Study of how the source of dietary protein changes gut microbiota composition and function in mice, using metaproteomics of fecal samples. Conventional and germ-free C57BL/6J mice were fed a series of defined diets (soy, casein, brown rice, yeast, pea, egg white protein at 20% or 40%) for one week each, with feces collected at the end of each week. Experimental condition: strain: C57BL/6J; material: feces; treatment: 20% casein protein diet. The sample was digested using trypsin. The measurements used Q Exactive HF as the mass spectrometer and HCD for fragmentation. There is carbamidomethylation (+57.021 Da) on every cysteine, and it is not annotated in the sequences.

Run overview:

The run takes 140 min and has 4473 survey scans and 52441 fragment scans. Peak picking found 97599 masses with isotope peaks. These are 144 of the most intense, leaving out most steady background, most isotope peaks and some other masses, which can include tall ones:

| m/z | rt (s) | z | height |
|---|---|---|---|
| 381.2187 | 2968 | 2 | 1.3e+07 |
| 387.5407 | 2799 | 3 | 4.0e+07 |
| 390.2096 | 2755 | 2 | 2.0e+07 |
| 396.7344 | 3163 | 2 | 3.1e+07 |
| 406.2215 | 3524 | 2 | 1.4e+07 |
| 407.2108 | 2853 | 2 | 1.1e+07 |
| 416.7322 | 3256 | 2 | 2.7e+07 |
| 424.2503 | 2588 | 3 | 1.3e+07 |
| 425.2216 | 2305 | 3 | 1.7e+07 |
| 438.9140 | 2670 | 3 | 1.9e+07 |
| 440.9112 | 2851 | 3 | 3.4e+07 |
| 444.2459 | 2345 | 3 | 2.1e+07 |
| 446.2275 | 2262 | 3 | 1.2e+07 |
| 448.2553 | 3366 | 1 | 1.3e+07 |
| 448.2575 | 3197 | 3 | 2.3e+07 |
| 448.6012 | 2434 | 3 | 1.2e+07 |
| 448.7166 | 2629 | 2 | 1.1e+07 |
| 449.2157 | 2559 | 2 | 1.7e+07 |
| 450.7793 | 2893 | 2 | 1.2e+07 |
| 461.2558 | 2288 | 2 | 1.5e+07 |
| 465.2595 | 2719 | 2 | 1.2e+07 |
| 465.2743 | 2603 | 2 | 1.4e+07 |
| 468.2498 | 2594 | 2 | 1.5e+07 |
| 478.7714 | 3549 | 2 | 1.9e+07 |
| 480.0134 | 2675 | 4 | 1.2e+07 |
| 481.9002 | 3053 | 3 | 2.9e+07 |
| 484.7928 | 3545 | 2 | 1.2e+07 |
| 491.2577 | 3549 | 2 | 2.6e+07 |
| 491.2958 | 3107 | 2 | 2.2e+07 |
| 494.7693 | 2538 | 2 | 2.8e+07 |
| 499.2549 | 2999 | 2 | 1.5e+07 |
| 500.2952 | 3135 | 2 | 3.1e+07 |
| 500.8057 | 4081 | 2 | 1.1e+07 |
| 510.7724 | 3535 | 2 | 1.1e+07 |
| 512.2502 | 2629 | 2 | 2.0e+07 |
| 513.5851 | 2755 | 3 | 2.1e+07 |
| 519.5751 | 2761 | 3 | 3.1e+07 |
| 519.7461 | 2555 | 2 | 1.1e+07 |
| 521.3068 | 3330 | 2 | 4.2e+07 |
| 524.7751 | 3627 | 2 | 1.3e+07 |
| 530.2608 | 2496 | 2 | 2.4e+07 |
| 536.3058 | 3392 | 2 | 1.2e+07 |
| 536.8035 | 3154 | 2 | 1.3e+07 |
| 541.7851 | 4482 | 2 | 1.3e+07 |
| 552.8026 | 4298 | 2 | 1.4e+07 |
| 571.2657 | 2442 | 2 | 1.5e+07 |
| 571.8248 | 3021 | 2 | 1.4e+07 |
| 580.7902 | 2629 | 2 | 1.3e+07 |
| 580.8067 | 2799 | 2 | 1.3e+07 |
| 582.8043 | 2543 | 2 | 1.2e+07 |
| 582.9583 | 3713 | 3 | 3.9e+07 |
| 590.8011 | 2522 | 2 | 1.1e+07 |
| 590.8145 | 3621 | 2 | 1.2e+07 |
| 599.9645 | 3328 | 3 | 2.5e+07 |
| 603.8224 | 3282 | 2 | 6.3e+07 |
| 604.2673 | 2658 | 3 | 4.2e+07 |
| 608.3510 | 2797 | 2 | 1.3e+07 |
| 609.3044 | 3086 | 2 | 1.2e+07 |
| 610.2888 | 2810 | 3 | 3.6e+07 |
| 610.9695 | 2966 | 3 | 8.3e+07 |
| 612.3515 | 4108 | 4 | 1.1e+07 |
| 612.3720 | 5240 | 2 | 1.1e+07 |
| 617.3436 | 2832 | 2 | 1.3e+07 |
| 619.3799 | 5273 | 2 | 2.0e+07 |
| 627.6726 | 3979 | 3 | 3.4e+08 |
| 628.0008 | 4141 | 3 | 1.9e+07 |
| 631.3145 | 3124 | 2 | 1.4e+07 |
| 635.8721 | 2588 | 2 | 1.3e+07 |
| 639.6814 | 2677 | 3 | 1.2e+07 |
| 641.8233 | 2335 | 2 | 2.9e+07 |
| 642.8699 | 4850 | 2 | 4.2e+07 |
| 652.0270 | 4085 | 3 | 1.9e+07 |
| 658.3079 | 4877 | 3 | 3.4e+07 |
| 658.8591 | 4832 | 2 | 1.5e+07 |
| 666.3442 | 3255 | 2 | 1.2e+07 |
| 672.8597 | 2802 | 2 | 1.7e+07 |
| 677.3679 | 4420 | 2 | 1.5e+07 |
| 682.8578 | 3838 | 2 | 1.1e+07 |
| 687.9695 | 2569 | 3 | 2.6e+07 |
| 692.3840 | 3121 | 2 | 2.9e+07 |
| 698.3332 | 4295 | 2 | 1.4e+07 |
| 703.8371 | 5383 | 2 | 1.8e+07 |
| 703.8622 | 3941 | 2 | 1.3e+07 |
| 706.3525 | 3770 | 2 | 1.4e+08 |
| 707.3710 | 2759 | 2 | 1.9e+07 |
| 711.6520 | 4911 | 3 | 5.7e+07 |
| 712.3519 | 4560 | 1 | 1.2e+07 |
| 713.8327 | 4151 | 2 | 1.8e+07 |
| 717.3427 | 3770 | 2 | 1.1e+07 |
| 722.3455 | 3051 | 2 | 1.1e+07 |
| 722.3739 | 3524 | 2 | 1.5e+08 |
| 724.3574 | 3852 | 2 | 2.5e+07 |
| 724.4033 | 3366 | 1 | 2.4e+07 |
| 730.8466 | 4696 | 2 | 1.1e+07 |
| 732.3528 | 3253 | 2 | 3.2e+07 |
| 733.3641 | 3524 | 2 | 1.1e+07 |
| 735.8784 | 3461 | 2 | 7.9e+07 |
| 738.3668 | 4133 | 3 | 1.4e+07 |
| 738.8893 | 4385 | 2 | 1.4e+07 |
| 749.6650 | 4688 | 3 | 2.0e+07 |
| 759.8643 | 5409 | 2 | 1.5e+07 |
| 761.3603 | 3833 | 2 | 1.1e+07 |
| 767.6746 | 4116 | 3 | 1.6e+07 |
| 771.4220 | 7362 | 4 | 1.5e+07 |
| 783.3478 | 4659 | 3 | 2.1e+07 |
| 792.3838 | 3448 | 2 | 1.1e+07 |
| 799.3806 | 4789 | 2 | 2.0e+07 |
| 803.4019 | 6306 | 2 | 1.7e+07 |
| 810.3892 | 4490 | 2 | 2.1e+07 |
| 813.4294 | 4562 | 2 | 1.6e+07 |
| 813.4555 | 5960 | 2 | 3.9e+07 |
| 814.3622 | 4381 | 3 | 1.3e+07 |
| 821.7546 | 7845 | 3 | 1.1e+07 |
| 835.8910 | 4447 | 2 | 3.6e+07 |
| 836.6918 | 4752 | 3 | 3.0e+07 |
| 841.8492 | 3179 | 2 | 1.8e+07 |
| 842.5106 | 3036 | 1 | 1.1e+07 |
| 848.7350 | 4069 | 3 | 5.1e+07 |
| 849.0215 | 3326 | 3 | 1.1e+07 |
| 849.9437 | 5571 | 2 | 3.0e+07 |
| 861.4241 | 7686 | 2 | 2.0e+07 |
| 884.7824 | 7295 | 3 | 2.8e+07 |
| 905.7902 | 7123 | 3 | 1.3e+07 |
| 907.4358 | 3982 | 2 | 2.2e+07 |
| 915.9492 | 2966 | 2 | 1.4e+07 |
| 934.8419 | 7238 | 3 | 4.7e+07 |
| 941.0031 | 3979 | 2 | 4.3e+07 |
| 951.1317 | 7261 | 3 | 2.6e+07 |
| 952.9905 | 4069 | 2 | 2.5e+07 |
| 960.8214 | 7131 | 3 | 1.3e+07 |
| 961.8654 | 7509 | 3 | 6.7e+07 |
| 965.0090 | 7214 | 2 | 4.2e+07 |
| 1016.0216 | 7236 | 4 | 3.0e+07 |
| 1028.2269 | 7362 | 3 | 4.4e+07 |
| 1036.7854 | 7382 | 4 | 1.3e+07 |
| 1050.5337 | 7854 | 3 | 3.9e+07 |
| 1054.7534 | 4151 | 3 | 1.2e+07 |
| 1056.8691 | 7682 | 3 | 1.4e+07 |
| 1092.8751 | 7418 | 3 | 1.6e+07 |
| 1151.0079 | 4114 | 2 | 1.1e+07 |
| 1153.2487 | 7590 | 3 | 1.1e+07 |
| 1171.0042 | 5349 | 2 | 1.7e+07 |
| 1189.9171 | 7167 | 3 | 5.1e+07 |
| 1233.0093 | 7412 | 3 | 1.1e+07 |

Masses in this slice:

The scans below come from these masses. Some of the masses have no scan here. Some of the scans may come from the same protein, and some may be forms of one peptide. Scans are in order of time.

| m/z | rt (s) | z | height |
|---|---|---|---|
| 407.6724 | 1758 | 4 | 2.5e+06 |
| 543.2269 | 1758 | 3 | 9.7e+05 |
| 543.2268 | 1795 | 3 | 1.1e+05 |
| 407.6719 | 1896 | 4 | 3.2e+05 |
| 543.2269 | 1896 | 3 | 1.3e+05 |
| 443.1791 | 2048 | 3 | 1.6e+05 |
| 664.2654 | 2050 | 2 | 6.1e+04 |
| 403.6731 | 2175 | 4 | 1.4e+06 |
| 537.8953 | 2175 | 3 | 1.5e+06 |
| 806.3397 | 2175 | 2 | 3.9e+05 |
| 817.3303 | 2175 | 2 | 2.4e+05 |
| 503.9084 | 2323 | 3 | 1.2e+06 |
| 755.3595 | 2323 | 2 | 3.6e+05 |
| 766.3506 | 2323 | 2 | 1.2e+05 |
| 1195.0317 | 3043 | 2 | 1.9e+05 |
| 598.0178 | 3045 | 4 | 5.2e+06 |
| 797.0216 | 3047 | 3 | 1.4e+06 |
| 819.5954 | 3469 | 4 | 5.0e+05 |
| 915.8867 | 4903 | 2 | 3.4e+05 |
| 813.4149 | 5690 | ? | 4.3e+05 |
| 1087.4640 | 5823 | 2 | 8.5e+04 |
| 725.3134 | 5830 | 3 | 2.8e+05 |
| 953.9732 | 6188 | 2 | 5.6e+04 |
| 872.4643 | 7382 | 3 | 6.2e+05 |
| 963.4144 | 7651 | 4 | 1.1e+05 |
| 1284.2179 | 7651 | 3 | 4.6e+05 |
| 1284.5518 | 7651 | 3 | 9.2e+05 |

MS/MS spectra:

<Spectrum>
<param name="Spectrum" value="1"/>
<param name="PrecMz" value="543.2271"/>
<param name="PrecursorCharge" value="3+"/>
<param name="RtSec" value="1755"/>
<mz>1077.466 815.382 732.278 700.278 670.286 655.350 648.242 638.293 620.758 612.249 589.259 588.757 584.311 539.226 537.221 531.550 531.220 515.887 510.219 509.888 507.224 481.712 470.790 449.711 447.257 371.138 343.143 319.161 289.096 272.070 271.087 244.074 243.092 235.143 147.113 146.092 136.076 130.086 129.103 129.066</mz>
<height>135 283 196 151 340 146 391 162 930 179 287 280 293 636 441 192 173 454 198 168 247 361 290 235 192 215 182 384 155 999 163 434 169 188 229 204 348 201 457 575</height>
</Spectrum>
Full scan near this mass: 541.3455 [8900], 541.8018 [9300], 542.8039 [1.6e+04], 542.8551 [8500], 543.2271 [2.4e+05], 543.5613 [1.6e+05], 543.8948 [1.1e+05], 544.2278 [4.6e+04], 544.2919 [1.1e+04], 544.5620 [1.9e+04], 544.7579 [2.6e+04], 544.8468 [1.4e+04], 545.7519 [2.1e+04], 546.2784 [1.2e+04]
Best match: QCVYDM[Oxidation]CAHKGDK, secure, 99%
Source protein: Mucin-2 (Fcgbp, E9Q9C6, Mus musculus)
Peak annotations: 147.113 [y1+], 319.161 [y3+], 447.257 [y4+], 584.311 [y5+], 655.350 [y6+], 815.382 [y7+], 481.712 [y8++], 539.226 [y9++], 620.758 [y10++], 670.286 [y11++], 289.096 [b2+], 129.103 [y1-H2O+], 130.086 [y1-NH3+], 449.711 [y8-CH4SO++], 507.224 [y9-CH4SO++], 588.757 [y10-CH4SO++], 612.249 [y10-NH3++], 638.293 [y11-CH4SO++], 271.087 [b2-H2O+], 272.070 [b2-NH3+], 371.138 [b3-NH3+], 648.242 [b5-H2O+], 732.278 [b12-H2O++], 537.221 [p-H2O+++], 136.076 [imm. Y], 589.259 [y10-CH4SO++ M+1]

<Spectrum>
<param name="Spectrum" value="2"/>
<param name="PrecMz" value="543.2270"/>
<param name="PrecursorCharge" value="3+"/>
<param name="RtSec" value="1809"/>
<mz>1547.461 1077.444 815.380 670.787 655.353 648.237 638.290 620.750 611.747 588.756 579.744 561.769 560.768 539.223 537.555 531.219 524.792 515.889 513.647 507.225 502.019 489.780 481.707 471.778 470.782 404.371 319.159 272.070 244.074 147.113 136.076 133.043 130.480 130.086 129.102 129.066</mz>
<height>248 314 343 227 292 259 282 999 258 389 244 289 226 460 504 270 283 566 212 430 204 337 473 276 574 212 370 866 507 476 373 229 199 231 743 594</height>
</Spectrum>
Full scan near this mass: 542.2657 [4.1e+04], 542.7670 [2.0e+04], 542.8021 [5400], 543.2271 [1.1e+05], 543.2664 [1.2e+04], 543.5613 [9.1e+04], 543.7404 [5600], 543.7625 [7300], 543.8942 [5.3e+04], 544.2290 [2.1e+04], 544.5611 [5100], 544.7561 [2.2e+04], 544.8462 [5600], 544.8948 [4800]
The same precursor as scan 1. The peaks in common include that scan's y1+, y3+, y6+, y7+, y8++, y9++ and y10++.
Best match: QCVYDM[Oxidation]CAHKGDK, secure, 99%
Source protein: Mucin-2 (Fcgbp, E9Q9C6, Mus musculus)
Peak annotations: 147.113 [y1+], 319.159 [y3+], 655.353 [y6+], 815.380 [y7+], 481.707 [y8++], 1077.444 [y9+], 539.223 [y9++], 620.750 [y10++], 129.102 [y1-H2O+], 130.086 [y1-NH3+], 507.225 [y9-CH4SO++], 588.756 [y10-CH4SO++], 611.747 [y10-H2O++], 272.070 [b2-NH3+], 648.237 [b5-H2O+], 537.555 [p-NH3+++], 133.043 [imm. C(cam)], 136.076 [imm. Y]

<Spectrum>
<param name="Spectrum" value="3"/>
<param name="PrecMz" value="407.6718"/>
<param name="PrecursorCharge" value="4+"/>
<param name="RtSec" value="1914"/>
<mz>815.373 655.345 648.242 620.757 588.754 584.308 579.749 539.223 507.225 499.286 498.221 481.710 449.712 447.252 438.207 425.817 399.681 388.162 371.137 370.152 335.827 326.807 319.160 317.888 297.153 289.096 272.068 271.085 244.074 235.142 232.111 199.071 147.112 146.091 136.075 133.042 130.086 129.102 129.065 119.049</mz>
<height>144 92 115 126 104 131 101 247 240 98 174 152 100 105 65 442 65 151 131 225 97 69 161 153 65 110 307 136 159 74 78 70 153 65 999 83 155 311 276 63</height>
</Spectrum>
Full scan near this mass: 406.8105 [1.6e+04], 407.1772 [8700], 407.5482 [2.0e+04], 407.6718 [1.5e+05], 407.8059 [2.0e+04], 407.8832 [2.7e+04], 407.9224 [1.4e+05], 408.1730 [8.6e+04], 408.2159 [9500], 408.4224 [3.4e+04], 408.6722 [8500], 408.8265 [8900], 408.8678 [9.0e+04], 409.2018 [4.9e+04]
The same neutral mass as scan 2, in a different charge state, but 2 min later. Shared peaks include scan 2's y1+, y3+, y6+, y7+, y8++, y9++ and y10++.
Best match: QCVYDM[Oxidation]CAHKGDK, secure, 99%
Source protein: Mucin-2 (Fcgbp, E9Q9C6, Mus musculus)
Peak annotations: 147.112 [y1+], 319.160 [y3+], 447.252 [y4+], 584.308 [y5+], 655.345 [y6+], 815.373 [y7+], 481.710 [y8++], 539.223 [y9++], 620.757 [y10++], 289.096 [b2+], 388.162 [b3+], 129.102 [y1-H2O+], 130.086 [y1-NH3+], 399.681 [y7-NH3++], 449.712 [y8-CH4SO++], 507.225 [y9-CH4SO++], 588.754 [y10-CH4SO++], 271.085 [b2-H2O+], 272.068 [b2-NH3+], 370.152 [b3-H2O+], 371.137 [b3-NH3+], 648.242 [b5-H2O+], 438.207 [internal HKGD], 133.042 [imm. C(cam)], 136.075 [imm. Y]

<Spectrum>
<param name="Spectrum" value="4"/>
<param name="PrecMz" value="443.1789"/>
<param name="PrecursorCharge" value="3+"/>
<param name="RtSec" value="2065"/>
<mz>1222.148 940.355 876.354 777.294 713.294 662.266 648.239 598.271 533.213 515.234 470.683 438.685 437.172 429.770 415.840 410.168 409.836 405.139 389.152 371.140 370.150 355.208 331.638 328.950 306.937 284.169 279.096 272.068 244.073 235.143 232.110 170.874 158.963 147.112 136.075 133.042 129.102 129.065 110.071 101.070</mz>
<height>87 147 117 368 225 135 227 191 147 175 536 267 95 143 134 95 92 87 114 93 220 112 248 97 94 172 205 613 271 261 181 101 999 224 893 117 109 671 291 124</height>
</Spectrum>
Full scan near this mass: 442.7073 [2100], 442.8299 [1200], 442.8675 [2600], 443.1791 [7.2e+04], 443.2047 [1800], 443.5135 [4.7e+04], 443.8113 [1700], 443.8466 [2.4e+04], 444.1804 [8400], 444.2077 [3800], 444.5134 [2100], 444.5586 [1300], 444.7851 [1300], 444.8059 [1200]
Relative to scan 3, this peptide measures about 300.14 Da lighter. Shared peaks include that scan's y1+. Shifted by that mass, divided by the ion's charge: that scan's y5+ to 284.169 (y2+ here), y6+ to 355.208 (y3+ here), y7+ to 515.234 (y4+ here), y8++ to 331.638 (y5++ here), y9++ to 389.152 (y6++ here).
Best match: QCVYDM[Oxidation]CAHK, secure, 99%
Source protein: Mucin-2 (Fcgbp, E9Q9C6, Mus musculus)
Peak annotations: 147.112 [y1+], 284.169 [y2+], 355.208 [y3+], 515.234 [y4+], 662.266 [y5+], 331.638 [y5++], 777.294 [y6+], 389.152 [y6++], 940.355 [y7+], 470.683 [y7++], 129.102 [y1-H2O+], 598.271 [y5-CH4SO+], 713.294 [y6-CH4SO+], 876.354 [y7-CH4SO+], 438.685 [y7-CH4SO++], 272.068 [b2-NH3+], 370.150 [b3-H2O+], 371.140 [b3-NH3+], 533.213 [b4-H2O+], 648.239 [b5-H2O+], 101.070 [a1+], 437.172 [p-H2O+++], 279.096 [internal YD], 110.071 [imm. H], 133.042 [imm. C(cam)], 136.075 [imm. Y]

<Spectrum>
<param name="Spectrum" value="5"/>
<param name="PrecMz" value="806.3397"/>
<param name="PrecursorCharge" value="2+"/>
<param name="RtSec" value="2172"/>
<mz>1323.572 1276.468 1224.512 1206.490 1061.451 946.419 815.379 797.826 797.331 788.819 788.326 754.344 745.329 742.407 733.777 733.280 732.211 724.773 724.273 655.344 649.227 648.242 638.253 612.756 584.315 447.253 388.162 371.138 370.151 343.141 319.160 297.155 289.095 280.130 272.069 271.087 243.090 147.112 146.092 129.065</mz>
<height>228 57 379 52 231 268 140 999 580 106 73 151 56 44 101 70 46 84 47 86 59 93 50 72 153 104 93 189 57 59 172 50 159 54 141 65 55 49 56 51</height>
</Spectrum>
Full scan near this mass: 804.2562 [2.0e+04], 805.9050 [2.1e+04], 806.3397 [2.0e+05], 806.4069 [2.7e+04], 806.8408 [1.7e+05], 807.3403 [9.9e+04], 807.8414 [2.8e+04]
Compared with scan 3, the neutral mass is about 15.99 Da lighter. The peaks in common include scan 3's b2+, b3+, y1+, y3+, y4+, y5+, y6+ and y7+. Shifted by that mass, divided by the ion's charge: that scan's y10++ to 612.756.
Best match: QCVYDMCAHKGDK, secure, 99%
Source protein: Mucin-2 (Fcgbp, E9Q9C6, Mus musculus)
Peak annotations: 147.112 [y1+], 319.160 [y3+], 447.253 [y4+], 584.315 [y5+], 655.344 [y6+], 815.379 [y7+], 946.419 [y8+], 1061.451 [y9+], 1224.512 [y10+], 612.756 [y10++], 1323.572 [y11+], 289.095 [b2+], 388.162 [b3+], 733.280 [b12++], 1206.490 [y10-H2O+], 271.087 [b2-H2O+], 272.069 [b2-NH3+], 370.151 [b3-H2O+], 371.138 [b3-NH3+], 648.242 [b5-H2O+], 649.227 [b5-NH3+], 1276.468 [b10-NH3+], 638.253 [b10-H2O++], 724.273 [b12-H2O++], 724.773 [b12-NH3++], 797.331 [p-H2O++], 797.826 [p-NH3++], 733.777 [b12++ M+1]

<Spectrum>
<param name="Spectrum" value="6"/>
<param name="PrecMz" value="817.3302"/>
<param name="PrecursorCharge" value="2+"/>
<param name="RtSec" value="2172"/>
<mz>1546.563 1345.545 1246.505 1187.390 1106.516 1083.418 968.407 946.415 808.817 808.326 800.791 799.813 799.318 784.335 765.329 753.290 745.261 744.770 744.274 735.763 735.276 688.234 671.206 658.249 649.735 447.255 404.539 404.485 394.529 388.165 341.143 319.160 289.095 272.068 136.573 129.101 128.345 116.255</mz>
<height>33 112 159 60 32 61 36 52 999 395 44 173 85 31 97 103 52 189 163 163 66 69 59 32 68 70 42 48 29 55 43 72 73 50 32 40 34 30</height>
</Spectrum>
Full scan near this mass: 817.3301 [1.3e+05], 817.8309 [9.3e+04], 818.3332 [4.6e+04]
Relative to scan 5, the neutral mass is about 21.98 Da heavier. The peaks in common include scan 5's b2+, b3+, y3+, y4+ and y8+. Shifted by that mass, divided by the ion's charge: that scan's b12++ to 744.274, y9+ to 1083.418, y10+ to 1246.505, y11+ to 1345.545.
Best match: QCVYDMCAHKGDK and a sodium ion in place of a proton (+21.982 Da), position not fixed by the fragments, probable, 90%
Source protein: Mucin-2 (Fcgbp, E9Q9C6, Mus musculus)
Peak annotations: 319.160 [y3+], 447.255 [y4+], 946.415 [y8+], 1083.418 [y9+], 1246.505 [y10+], 1345.545 [y11+], 753.290 [y12++], 289.095 [b2+], 388.165 [b3+], 688.234 [b5+], 1187.390 [b9+], 658.249 [b10++], 744.274 [b12++], 129.101 [y1-H2O+], 744.770 [y12-NH3++], 272.068 [b2-NH3+], 671.206 [b5-NH3+], 649.735 [b10-NH3++], 735.276 [b12-H2O++], 735.763 [b12-NH3++], 808.326 [p-H2O++], 808.817 [p-NH3++]

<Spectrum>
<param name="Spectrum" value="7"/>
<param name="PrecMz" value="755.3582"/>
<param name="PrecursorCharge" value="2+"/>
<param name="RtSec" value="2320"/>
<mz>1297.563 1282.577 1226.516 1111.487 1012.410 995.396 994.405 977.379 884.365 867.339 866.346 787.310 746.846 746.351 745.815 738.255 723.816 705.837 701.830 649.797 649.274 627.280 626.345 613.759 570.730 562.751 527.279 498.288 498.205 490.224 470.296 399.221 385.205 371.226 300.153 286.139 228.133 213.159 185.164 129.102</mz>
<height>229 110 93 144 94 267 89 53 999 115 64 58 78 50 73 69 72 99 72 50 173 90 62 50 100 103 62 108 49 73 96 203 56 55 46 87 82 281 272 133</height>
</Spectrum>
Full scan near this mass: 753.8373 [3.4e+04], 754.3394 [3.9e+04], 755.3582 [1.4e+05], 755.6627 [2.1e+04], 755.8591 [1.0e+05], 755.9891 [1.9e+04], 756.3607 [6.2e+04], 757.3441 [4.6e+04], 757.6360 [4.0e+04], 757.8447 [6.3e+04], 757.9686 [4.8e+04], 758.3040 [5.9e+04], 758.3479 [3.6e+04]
Best match: VLADVQPCHNNDK, secure, 99%
Source protein: Mucin-2 (Fcgbp, E9Q9C6, Mus musculus)
Peak annotations: 490.224 [y4+], 627.280 [y5+], 787.310 [y6+], 884.365 [y7+], 1012.410 [y8+], 1111.487 [y9+], 1226.516 [y10+], 613.759 [y10++], 1297.563 [y11+], 649.274 [y11++], 213.159 [b2+], 399.221 [b4+], 498.288 [b5+], 626.345 [b6+], 129.102 [y1-H2O+], 866.346 [y7-H2O+], 867.339 [y7-NH3+], 994.405 [y8-H2O+], 995.396 [y8-NH3+], 498.205 [y8-NH3++], 185.164 [a2+], 371.226 [a4+], 470.296 [a5+], 746.351 [p-H2O++], 746.846 [p-NH3++], 228.133 [internal VQ], 286.139 [internal ADV], 300.153 [internal LAD], 738.255 [internal PCHNND]

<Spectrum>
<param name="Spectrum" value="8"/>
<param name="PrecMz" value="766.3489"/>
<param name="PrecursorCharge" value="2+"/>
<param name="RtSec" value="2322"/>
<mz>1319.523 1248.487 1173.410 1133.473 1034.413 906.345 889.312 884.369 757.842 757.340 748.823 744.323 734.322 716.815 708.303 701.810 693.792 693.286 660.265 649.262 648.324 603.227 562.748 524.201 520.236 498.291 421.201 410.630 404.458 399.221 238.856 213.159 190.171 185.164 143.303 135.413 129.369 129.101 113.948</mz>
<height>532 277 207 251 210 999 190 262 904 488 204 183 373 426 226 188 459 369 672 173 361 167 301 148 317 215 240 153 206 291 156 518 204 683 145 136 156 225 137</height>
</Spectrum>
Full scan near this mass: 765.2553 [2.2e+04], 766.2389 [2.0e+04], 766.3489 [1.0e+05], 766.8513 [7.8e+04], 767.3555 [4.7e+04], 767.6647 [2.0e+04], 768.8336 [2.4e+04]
Relative to scan 7, this peptide measures about 21.98 Da heavier. Shared peaks include that scan's b2+, b4+ and b5+. Shifted by that mass: scan 7's y5+ to 649.262, y7+ to 906.345, y8+ to 1034.413, y9+ to 1133.473, y10+ to 1248.487.
Best match: VLADVQPCHNNDK with a sodium ion in place of a proton (+21.982 Da) (unlocalised), probable, 90%
Source protein: Mucin-2 (Fcgbp, E9Q9C6, Mus musculus)
Peak annotations: 649.262 [y5+], 906.345 [y7+], 1034.413 [y8+], 1133.473 [y9+], 1248.487 [y10+], 1319.523 [y11+], 660.265 [y11++], 716.815 [y12++], 213.159 [b2+], 399.221 [b4+], 498.291 [b5+], 693.286 [b12++], 129.101 [y1-H2O+], 889.312 [y7-NH3+], 708.303 [y12-NH3++], 185.164 [a2+], 757.340 [p-H2O++], 757.842 [p-NH3++], 693.792 [b12++ M+1]

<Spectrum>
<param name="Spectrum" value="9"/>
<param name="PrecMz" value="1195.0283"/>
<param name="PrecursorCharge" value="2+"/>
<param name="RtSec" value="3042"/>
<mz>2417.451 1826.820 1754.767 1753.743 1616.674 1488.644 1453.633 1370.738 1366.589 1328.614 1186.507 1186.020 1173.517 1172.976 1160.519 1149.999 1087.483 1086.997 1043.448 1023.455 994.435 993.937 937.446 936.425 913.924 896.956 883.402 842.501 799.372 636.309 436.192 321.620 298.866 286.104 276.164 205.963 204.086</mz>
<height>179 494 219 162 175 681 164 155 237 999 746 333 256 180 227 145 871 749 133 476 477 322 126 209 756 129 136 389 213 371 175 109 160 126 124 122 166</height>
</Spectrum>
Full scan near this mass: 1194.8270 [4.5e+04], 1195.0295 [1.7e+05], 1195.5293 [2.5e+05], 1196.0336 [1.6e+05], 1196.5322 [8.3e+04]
Best match: TDSVCPLQCPAHSHYSICTR, secure, 99%
Source protein: Mucin-2 (Fcgbp, E9Q9C6, Mus musculus)
Peak annotations: 276.164 [y2+], 436.192 [y3+], 636.309 [y5+], 799.372 [y6+], 936.425 [y7+], 1023.455 [y8+], 1160.519 [y9+], 1328.614 [y11+], 1488.644 [y12+], 1616.674 [y13+], 1826.820 [y15+], 913.924 [y15++], 993.937 [y16++], 1086.997 [y18++], 1366.589 [b12+], 1453.633 [b13+], 1753.743 [b15+], 286.104 [b3-H2O+], 883.402 [b8-H2O+], 1043.448 [b9-H2O+], 1186.020 [p-H2O++], 1186.507 [p-NH3++], 994.435 [y16++ M+1]

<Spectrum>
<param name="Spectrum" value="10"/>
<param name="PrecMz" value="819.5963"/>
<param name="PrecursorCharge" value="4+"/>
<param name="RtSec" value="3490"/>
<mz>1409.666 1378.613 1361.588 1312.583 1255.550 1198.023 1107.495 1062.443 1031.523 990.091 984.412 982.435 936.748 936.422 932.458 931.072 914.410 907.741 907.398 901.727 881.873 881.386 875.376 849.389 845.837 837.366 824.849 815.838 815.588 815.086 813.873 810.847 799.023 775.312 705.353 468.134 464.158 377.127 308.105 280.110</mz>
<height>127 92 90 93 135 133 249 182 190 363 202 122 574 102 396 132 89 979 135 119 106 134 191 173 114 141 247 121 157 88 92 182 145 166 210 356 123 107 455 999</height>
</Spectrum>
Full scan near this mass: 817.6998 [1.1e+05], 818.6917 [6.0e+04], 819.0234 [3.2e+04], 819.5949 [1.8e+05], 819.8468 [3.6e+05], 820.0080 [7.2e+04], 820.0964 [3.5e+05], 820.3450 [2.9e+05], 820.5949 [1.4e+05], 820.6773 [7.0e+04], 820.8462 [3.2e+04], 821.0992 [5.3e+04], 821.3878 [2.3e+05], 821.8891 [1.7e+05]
Best match: CFCSPNN[Deamidated]GLTCHEAGCPSGHVCEIQAGVR, favoured, 80%
Source protein: Mucin-2 (Fcgbp, E9Q9C6, Mus musculus), if the peptide is right
Peak annotations: 932.458 [y8+], 1031.523 [y9+], 1409.666 [y13+], 705.353 [y13++], 813.873 [y15++], 849.389 [y16++], 982.435 [y18++], 1062.443 [y19++], 1198.023 [y22++], 799.023 [y22+++], 1255.550 [y23++], 837.366 [y23+++], 1312.583 [y24++], 875.376 [y24+++], 907.741 [y25+++], 936.748 [y26+++], 990.091 [y27+++], 308.105 [b2+], 468.134 [b3+], 280.110 [a2+], 815.086 [p-H2O++++]

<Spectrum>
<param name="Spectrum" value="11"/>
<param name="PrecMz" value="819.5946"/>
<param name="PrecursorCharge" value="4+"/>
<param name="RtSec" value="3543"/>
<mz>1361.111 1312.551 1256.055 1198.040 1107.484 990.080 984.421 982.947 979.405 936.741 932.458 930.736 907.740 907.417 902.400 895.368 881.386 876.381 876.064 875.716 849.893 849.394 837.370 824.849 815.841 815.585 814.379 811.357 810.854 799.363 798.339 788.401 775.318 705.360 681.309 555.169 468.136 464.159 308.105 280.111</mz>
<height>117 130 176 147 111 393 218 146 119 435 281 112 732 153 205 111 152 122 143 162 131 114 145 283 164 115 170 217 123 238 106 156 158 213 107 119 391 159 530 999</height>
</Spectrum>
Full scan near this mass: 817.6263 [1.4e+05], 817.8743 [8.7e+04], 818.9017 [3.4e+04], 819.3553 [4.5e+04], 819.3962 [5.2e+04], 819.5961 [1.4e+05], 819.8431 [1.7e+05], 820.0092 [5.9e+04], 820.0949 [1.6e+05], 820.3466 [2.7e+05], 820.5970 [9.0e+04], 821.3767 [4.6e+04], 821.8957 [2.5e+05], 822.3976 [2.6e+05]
Best match: CFCSPNN[Deamidated]GLTCHEAGCPSGHVCEIQAGVR, favoured, 75% / CFCSPN[Deamidated]NGLTCHEAGCPSGHVCEIQAGVR, outside chance, 15%
Source protein: Mucin-2 (Fcgbp, E9Q9C6, Mus musculus)
Peak annotations for the first candidate: 932.458 [y8+], 705.360 [y13++], 849.394 [y16++], 1198.040 [y22++], 837.370 [y23+++], 1312.551 [y24++], 1361.111 [y25++], 907.740 [y25+++], 936.741 [y26+++], 990.080 [y27+++], 308.105 [b2+], 468.136 [b3+], 555.169 [b4+], 280.111 [a2+], 849.893 [y16++ M+1]

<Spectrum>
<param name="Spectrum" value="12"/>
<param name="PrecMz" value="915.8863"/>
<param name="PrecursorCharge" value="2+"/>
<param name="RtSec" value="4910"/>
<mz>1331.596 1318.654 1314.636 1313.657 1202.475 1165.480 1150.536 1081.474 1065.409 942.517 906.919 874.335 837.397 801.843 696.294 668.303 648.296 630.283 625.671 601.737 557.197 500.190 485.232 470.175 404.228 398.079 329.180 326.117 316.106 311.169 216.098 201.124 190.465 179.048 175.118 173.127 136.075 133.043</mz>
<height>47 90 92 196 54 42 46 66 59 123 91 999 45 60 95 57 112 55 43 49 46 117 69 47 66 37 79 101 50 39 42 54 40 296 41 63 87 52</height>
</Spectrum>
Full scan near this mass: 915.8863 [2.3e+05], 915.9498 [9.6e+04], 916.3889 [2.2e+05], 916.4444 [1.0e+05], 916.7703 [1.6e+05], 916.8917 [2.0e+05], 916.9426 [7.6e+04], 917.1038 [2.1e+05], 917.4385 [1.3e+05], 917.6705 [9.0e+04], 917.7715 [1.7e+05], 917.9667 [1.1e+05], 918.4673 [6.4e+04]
Best match: SIQSSYYQPGYSSGFC, secure, 99%
Source protein: Keratin-associated protein 15-1 (Krtap15-1, Q9QZU5, Mus musculus) (or a close relative), a common contaminant
Peak annotations: 179.048 [y1+], 326.117 [y2+], 470.175 [y4+], 557.197 [y5+], 874.335 [y8+], 1165.480 [y10+], 201.124 [b2+], 329.180 [b3+], 311.169 [b3-H2O+], 485.232 [b5-H2O+], 648.296 [b6-H2O+], 173.127 [a2+], 216.098 [internal QS], 133.043 [imm. C(cam)], 136.075 [imm. Y]

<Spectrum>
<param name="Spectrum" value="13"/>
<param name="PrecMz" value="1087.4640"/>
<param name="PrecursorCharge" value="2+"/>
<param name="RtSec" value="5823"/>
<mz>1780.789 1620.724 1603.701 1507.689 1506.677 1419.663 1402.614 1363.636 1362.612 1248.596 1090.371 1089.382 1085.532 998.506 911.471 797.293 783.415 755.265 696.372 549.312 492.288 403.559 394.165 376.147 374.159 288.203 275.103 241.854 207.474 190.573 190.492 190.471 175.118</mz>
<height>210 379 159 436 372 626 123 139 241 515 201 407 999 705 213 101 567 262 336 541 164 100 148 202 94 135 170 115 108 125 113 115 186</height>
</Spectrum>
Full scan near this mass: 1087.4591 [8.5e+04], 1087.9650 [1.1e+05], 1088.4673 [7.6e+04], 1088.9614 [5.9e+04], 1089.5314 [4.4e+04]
Best match: [Acetyl]-SYTCNSGNYSSQSFGGFLR, secure, 99%
Source protein: Keratin-associated protein 15-1 (Krtap15-1, Q9QZU5, Mus musculus) (or a close relative), a common contaminant
Peak annotations: 175.118 [y1+], 288.203 [y2+], 492.288 [y4+], 549.312 [y5+], 696.372 [y6+], 783.415 [y7+], 911.471 [y8+], 998.506 [y9+], 1085.532 [y10+], 1248.596 [y11+], 1419.663 [y13+], 1506.677 [y14+], 1620.724 [y15+], 1780.789 [y16+], 394.165 [b3+], 755.265 [b6+], 1089.382 [b9+], 1402.614 [y13-NH3+], 1603.701 [y15-NH3+], 275.103 [b2-H2O+], 376.147 [b3-H2O+], 1507.689 [y14+ M+1]

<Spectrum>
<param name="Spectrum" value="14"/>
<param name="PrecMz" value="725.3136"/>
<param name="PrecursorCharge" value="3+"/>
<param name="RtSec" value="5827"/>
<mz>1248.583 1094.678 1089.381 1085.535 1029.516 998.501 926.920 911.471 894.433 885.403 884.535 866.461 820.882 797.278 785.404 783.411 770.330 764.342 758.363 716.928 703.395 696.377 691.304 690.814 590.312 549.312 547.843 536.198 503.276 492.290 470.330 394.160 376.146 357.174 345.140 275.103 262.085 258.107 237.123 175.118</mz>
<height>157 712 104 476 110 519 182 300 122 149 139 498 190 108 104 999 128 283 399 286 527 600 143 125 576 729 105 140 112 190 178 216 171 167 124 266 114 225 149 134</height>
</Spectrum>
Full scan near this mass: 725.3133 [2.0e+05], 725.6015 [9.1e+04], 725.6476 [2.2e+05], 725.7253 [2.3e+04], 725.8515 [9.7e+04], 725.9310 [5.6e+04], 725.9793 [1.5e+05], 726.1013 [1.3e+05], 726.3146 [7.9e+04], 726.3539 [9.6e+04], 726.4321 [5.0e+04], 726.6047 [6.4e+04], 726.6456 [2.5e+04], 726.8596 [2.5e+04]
Same neutral mass as scan 13, at another charge and at about the same time. Shared peaks include that scan's y4+, y5+, y6+, y7+, y8+, y9+, y10+ and y11+.
Best match: [Acetyl]-SYTCNSGNYSSQSFGGFLR, secure, 99%
Source protein: Keratin-associated protein 15-1 (Krtap15-1, Q9QZU5, Mus musculus) (or a close relative), a common contaminant
Peak annotations: 175.118 [y1+], 492.290 [y4+], 549.312 [y5+], 696.377 [y6+], 783.411 [y7+], 911.471 [y8+], 998.501 [y9+], 1085.535 [y10+], 1248.583 [y11+], 394.160 [b3+], 1089.381 [b9+], 894.433 [y8-NH3+], 275.103 [b2-H2O+], 376.146 [b3-H2O+], 262.085 [internal TC]
Probable second peptide in the scan: LATDKNDPHLCDFIETYYLSEQVK, 4+, precursor 725.60. Ions: 503.276 [y4+], 590.312 [y5+], 703.395 [y6+], 758.363 [b7+], 866.461 [y7+], 1029.516 [y8+]

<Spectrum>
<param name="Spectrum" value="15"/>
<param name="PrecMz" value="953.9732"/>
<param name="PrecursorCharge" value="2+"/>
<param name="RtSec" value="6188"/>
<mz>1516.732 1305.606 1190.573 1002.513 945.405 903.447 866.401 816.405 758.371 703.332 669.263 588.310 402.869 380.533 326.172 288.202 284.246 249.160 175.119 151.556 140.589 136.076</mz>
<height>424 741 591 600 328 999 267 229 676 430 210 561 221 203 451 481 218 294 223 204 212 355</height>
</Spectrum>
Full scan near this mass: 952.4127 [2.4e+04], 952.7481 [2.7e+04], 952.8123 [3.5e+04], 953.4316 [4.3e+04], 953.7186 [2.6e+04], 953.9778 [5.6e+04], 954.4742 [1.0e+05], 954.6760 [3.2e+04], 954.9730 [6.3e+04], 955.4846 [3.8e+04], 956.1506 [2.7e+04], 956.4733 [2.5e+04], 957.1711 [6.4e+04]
Best match: LYDPLDGMVSIDGQDIR, probable, 90%
Source protein: ATP-dependent translocase ABCB1 (Abcb1a, P21447, Mus musculus)
Peak annotations: 175.119 [y1+], 288.202 [y2+], 588.310 [y5+], 703.332 [y6+], 816.405 [y7+], 903.447 [y8+], 1002.513 [y9+], 1190.573 [y11+], 1305.606 [y12+], 758.371 [y14++], 249.160 [a2+], 136.076 [imm. Y]

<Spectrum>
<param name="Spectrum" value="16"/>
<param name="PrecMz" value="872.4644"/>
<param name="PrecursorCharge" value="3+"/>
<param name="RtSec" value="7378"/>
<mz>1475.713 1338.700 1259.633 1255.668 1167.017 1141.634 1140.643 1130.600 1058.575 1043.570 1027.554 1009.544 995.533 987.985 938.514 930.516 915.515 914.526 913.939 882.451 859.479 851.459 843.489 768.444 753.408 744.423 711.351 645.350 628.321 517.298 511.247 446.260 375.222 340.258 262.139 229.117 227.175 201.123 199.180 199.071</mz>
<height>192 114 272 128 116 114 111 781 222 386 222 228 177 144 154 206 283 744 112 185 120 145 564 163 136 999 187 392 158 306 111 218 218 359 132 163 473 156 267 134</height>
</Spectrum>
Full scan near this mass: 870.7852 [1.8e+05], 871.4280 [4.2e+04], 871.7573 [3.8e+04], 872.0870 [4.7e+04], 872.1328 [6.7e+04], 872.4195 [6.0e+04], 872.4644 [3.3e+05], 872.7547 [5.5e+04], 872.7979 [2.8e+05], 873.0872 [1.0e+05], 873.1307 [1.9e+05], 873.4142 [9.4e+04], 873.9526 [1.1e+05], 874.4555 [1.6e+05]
Best match: ILLLDEATSALDTESEAVVQAALDK, secure, 99%
Source protein: ATP-dependent translocase ABCB1 (Abcb1a, P21447, Mus musculus) (or a close relative)
Peak annotations: 262.139 [y2+], 375.222 [y3+], 446.260 [y4+], 517.298 [y5+], 645.350 [y6+], 744.423 [y7+], 843.489 [y8+], 914.526 [y9+], 1043.570 [y10+], 1130.600 [y11+], 1259.633 [y12+], 1475.713 [y14+], 227.175 [b2+], 340.258 [b3+], 768.444 [b7+], 1027.554 [b10+], 1140.643 [b11+], 1255.668 [b12+], 628.321 [y6-NH3+], 938.514 [b9-H2O+], 1009.544 [b10-H2O+], 1338.700 [b13-H2O+], 199.180 [a2+], 201.123 [internal LD-CO], 229.117 [internal LD]

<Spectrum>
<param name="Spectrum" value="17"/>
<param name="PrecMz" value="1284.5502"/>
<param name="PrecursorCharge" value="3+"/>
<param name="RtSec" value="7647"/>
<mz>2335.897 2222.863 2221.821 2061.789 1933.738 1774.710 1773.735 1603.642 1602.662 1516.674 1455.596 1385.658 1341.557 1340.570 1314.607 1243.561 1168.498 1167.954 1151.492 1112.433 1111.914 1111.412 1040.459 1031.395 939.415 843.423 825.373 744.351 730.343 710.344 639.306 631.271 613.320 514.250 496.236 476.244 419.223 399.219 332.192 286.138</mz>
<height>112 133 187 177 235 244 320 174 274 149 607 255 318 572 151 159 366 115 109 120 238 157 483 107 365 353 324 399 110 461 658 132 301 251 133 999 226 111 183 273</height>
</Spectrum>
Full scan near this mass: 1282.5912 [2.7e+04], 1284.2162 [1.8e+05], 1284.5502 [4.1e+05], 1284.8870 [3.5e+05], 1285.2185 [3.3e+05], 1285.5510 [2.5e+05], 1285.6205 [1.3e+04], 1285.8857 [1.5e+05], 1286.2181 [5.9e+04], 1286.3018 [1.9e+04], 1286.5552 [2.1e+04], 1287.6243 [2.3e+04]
Best match: DGLLDVMVGDDLAAMLCGACGNFDGDQTNDAYGSQGK at M+1, secure, 99%
Source protein: Mucin-2 (Fcgbp, E9Q9C6, Mus musculus)
Peak annotations: 332.192 [y3+], 419.223 [y4+], 476.244 [y5+], 639.306 [y6+], 710.344 [y7+], 825.373 [y8+], 939.415 [y9+], 1040.459 [y10+], 1168.498 [y11+], 1340.570 [y13+], 1455.596 [y14+], 1602.662 [y15+], 1773.735 [y17+], 1933.738 [y18+], 2061.789 [y20+], 1031.395 [y20++], 2221.821 [y21+], 1111.412 [y21++], 1167.954 [y22++], 286.138 [b3+], 399.219 [b4+], 514.250 [b5+], 613.320 [b6+], 744.351 [b7+], 843.423 [b8+], 1243.561 [b12+], 1314.607 [b13+], 1385.658 [b14+], 1516.674 [b15+], 1151.492 [y11-NH3+], 1774.710 [y34-NH3++], 496.236 [b5-H2O+], 1111.914 [y21++ M+1]

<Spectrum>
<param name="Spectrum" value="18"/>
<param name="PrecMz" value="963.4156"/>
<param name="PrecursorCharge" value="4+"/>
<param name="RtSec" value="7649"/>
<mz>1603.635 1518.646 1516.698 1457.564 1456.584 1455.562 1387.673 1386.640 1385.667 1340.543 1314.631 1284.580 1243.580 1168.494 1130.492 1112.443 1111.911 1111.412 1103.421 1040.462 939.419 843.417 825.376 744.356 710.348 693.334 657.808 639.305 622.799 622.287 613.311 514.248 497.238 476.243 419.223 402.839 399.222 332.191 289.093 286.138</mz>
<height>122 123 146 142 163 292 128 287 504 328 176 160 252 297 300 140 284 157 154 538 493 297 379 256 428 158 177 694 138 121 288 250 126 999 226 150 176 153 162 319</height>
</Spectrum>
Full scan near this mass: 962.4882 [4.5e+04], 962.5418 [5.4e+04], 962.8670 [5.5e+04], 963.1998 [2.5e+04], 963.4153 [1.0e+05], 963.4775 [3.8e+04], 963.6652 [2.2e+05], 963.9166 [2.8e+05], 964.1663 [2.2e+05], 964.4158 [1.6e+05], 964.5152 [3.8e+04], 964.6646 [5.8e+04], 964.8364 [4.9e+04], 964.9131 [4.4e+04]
Best match: DGLLDVMVGDDLAAMLCGACGNFDGDQTNDAYGSQGK, secure, 99%
Source protein: Mucin-2 (Fcgbp, E9Q9C6, Mus musculus)
Peak annotations: 332.191 [y3+], 419.223 [y4+], 476.243 [y5+], 639.305 [y6+], 710.348 [y7+], 825.376 [y8+], 939.419 [y9+], 1040.462 [y10+], 1340.543 [y13+], 1111.412 [y21++], 286.138 [b3+], 399.222 [b4+], 514.248 [b5+], 613.311 [b6+], 744.356 [b7+], 843.417 [b8+], 1130.492 [b11+], 1243.580 [b12+], 1314.631 [b13+], 1385.667 [b14+], 1516.698 [b15+], 622.287 [y6-NH3+], 289.093 [internal CGA], 1111.911 [y21++ M+1]

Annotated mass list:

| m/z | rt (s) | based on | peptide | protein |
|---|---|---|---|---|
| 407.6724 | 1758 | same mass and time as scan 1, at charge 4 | QCVYDM[Oxidation]CAHKGDK | Fcgbp |
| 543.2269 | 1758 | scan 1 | QCVYDM[Oxidation]CAHKGDK | Fcgbp |
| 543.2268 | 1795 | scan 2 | QCVYDM[Oxidation]CAHKGDK | Fcgbp |
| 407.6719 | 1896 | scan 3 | QCVYDM[Oxidation]CAHKGDK | Fcgbp |
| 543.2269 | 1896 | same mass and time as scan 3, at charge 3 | QCVYDM[Oxidation]CAHKGDK | Fcgbp |
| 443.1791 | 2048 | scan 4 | QCVYDM[Oxidation]CAHK | Fcgbp |
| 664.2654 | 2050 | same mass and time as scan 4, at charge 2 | QCVYDM[Oxidation]CAHK | Fcgbp |
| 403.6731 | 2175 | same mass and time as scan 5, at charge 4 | QCVYDMCAHKGDK | Fcgbp |
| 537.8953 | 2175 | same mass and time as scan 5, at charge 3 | QCVYDMCAHKGDK | Fcgbp |
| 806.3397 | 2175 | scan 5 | QCVYDMCAHKGDK | Fcgbp |
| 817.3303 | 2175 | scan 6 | QCVYDMCAHKGDK plus a sodium ion in place of a proton (+21.982 Da), site not determined | Fcgbp |
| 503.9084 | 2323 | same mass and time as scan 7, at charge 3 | VLADVQPCHNNDK | Fcgbp |
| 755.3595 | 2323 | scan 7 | VLADVQPCHNNDK | Fcgbp |
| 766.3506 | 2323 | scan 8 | VLADVQPCHNNDK plus a sodium ion in place of a proton (+21.982 Da), site not determined | Fcgbp |
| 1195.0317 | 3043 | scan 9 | TDSVCPLQCPAHSHYSICTR | Fcgbp |
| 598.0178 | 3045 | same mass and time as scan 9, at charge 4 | TDSVCPLQCPAHSHYSICTR | Fcgbp |
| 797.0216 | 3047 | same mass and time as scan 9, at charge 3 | TDSVCPLQCPAHSHYSICTR | Fcgbp |
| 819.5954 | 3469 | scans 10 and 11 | CFCSPNN[Deamidated]GLTCHEAGCPSGHVCEIQAGVR (uncertain) | Fcgbp, if the peptide is right |
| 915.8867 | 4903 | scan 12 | SIQSSYYQPGYSSGFC | Krtap15-1 (or a close relative), a contaminant |
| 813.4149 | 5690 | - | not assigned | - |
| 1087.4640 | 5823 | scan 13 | [Acetyl]-SYTCNSGNYSSQSFGGFLR | Krtap15-1 (or a close relative), a contaminant |
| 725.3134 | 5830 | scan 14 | [Acetyl]-SYTCNSGNYSSQSFGGFLR | Krtap15-1 (or a close relative), a contaminant |
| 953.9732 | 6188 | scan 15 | LYDPLDGMVSIDGQDIR | Abcb1a |
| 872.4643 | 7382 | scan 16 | ILLLDEATSALDTESEAVVQAALDK | Abcb1a (or a close relative) |
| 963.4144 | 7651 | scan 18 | DGLLDVMVGDDLAAMLCGACGNFDGDQTNDAYGSQGK | Fcgbp |
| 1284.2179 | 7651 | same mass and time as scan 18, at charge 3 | DGLLDVMVGDDLAAMLCGACGNFDGDQTNDAYGSQGK | Fcgbp |
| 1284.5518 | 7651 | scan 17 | DGLLDVMVGDDLAAMLCGACGNFDGDQTNDAYGSQGK at M+1 | Fcgbp |

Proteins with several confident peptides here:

- Scans 1, 2, 3, 4, 5, 6, 7, 8, 9, 11, 17 and 18: 6 peptides of Mucin-2 (Fcgbp, E9Q9C6, Mus musculus). These scans cover residues 2253-2265, 2291-2310, 2376-2404, 2455-2467 and 2531-2567 of its 2583 residues. Scan 10 may belong here too.
- Scans 12, 13 and 14: 2 peptides of Keratin-associated protein 15-1 (Krtap15-1, Q9QZU5, Mus musculus), a common contaminant. These scans cover residues 2-20 and 131-146 of its 150 residues.
- Scans 15 and 16: 2 peptides of ATP-dependent translocase ABCB1 (Abcb1a, P21447, Mus musculus). These scans cover residues 439-455 and 547-571 of its 1276 residues. 1 of the peptides could also come from a close relative.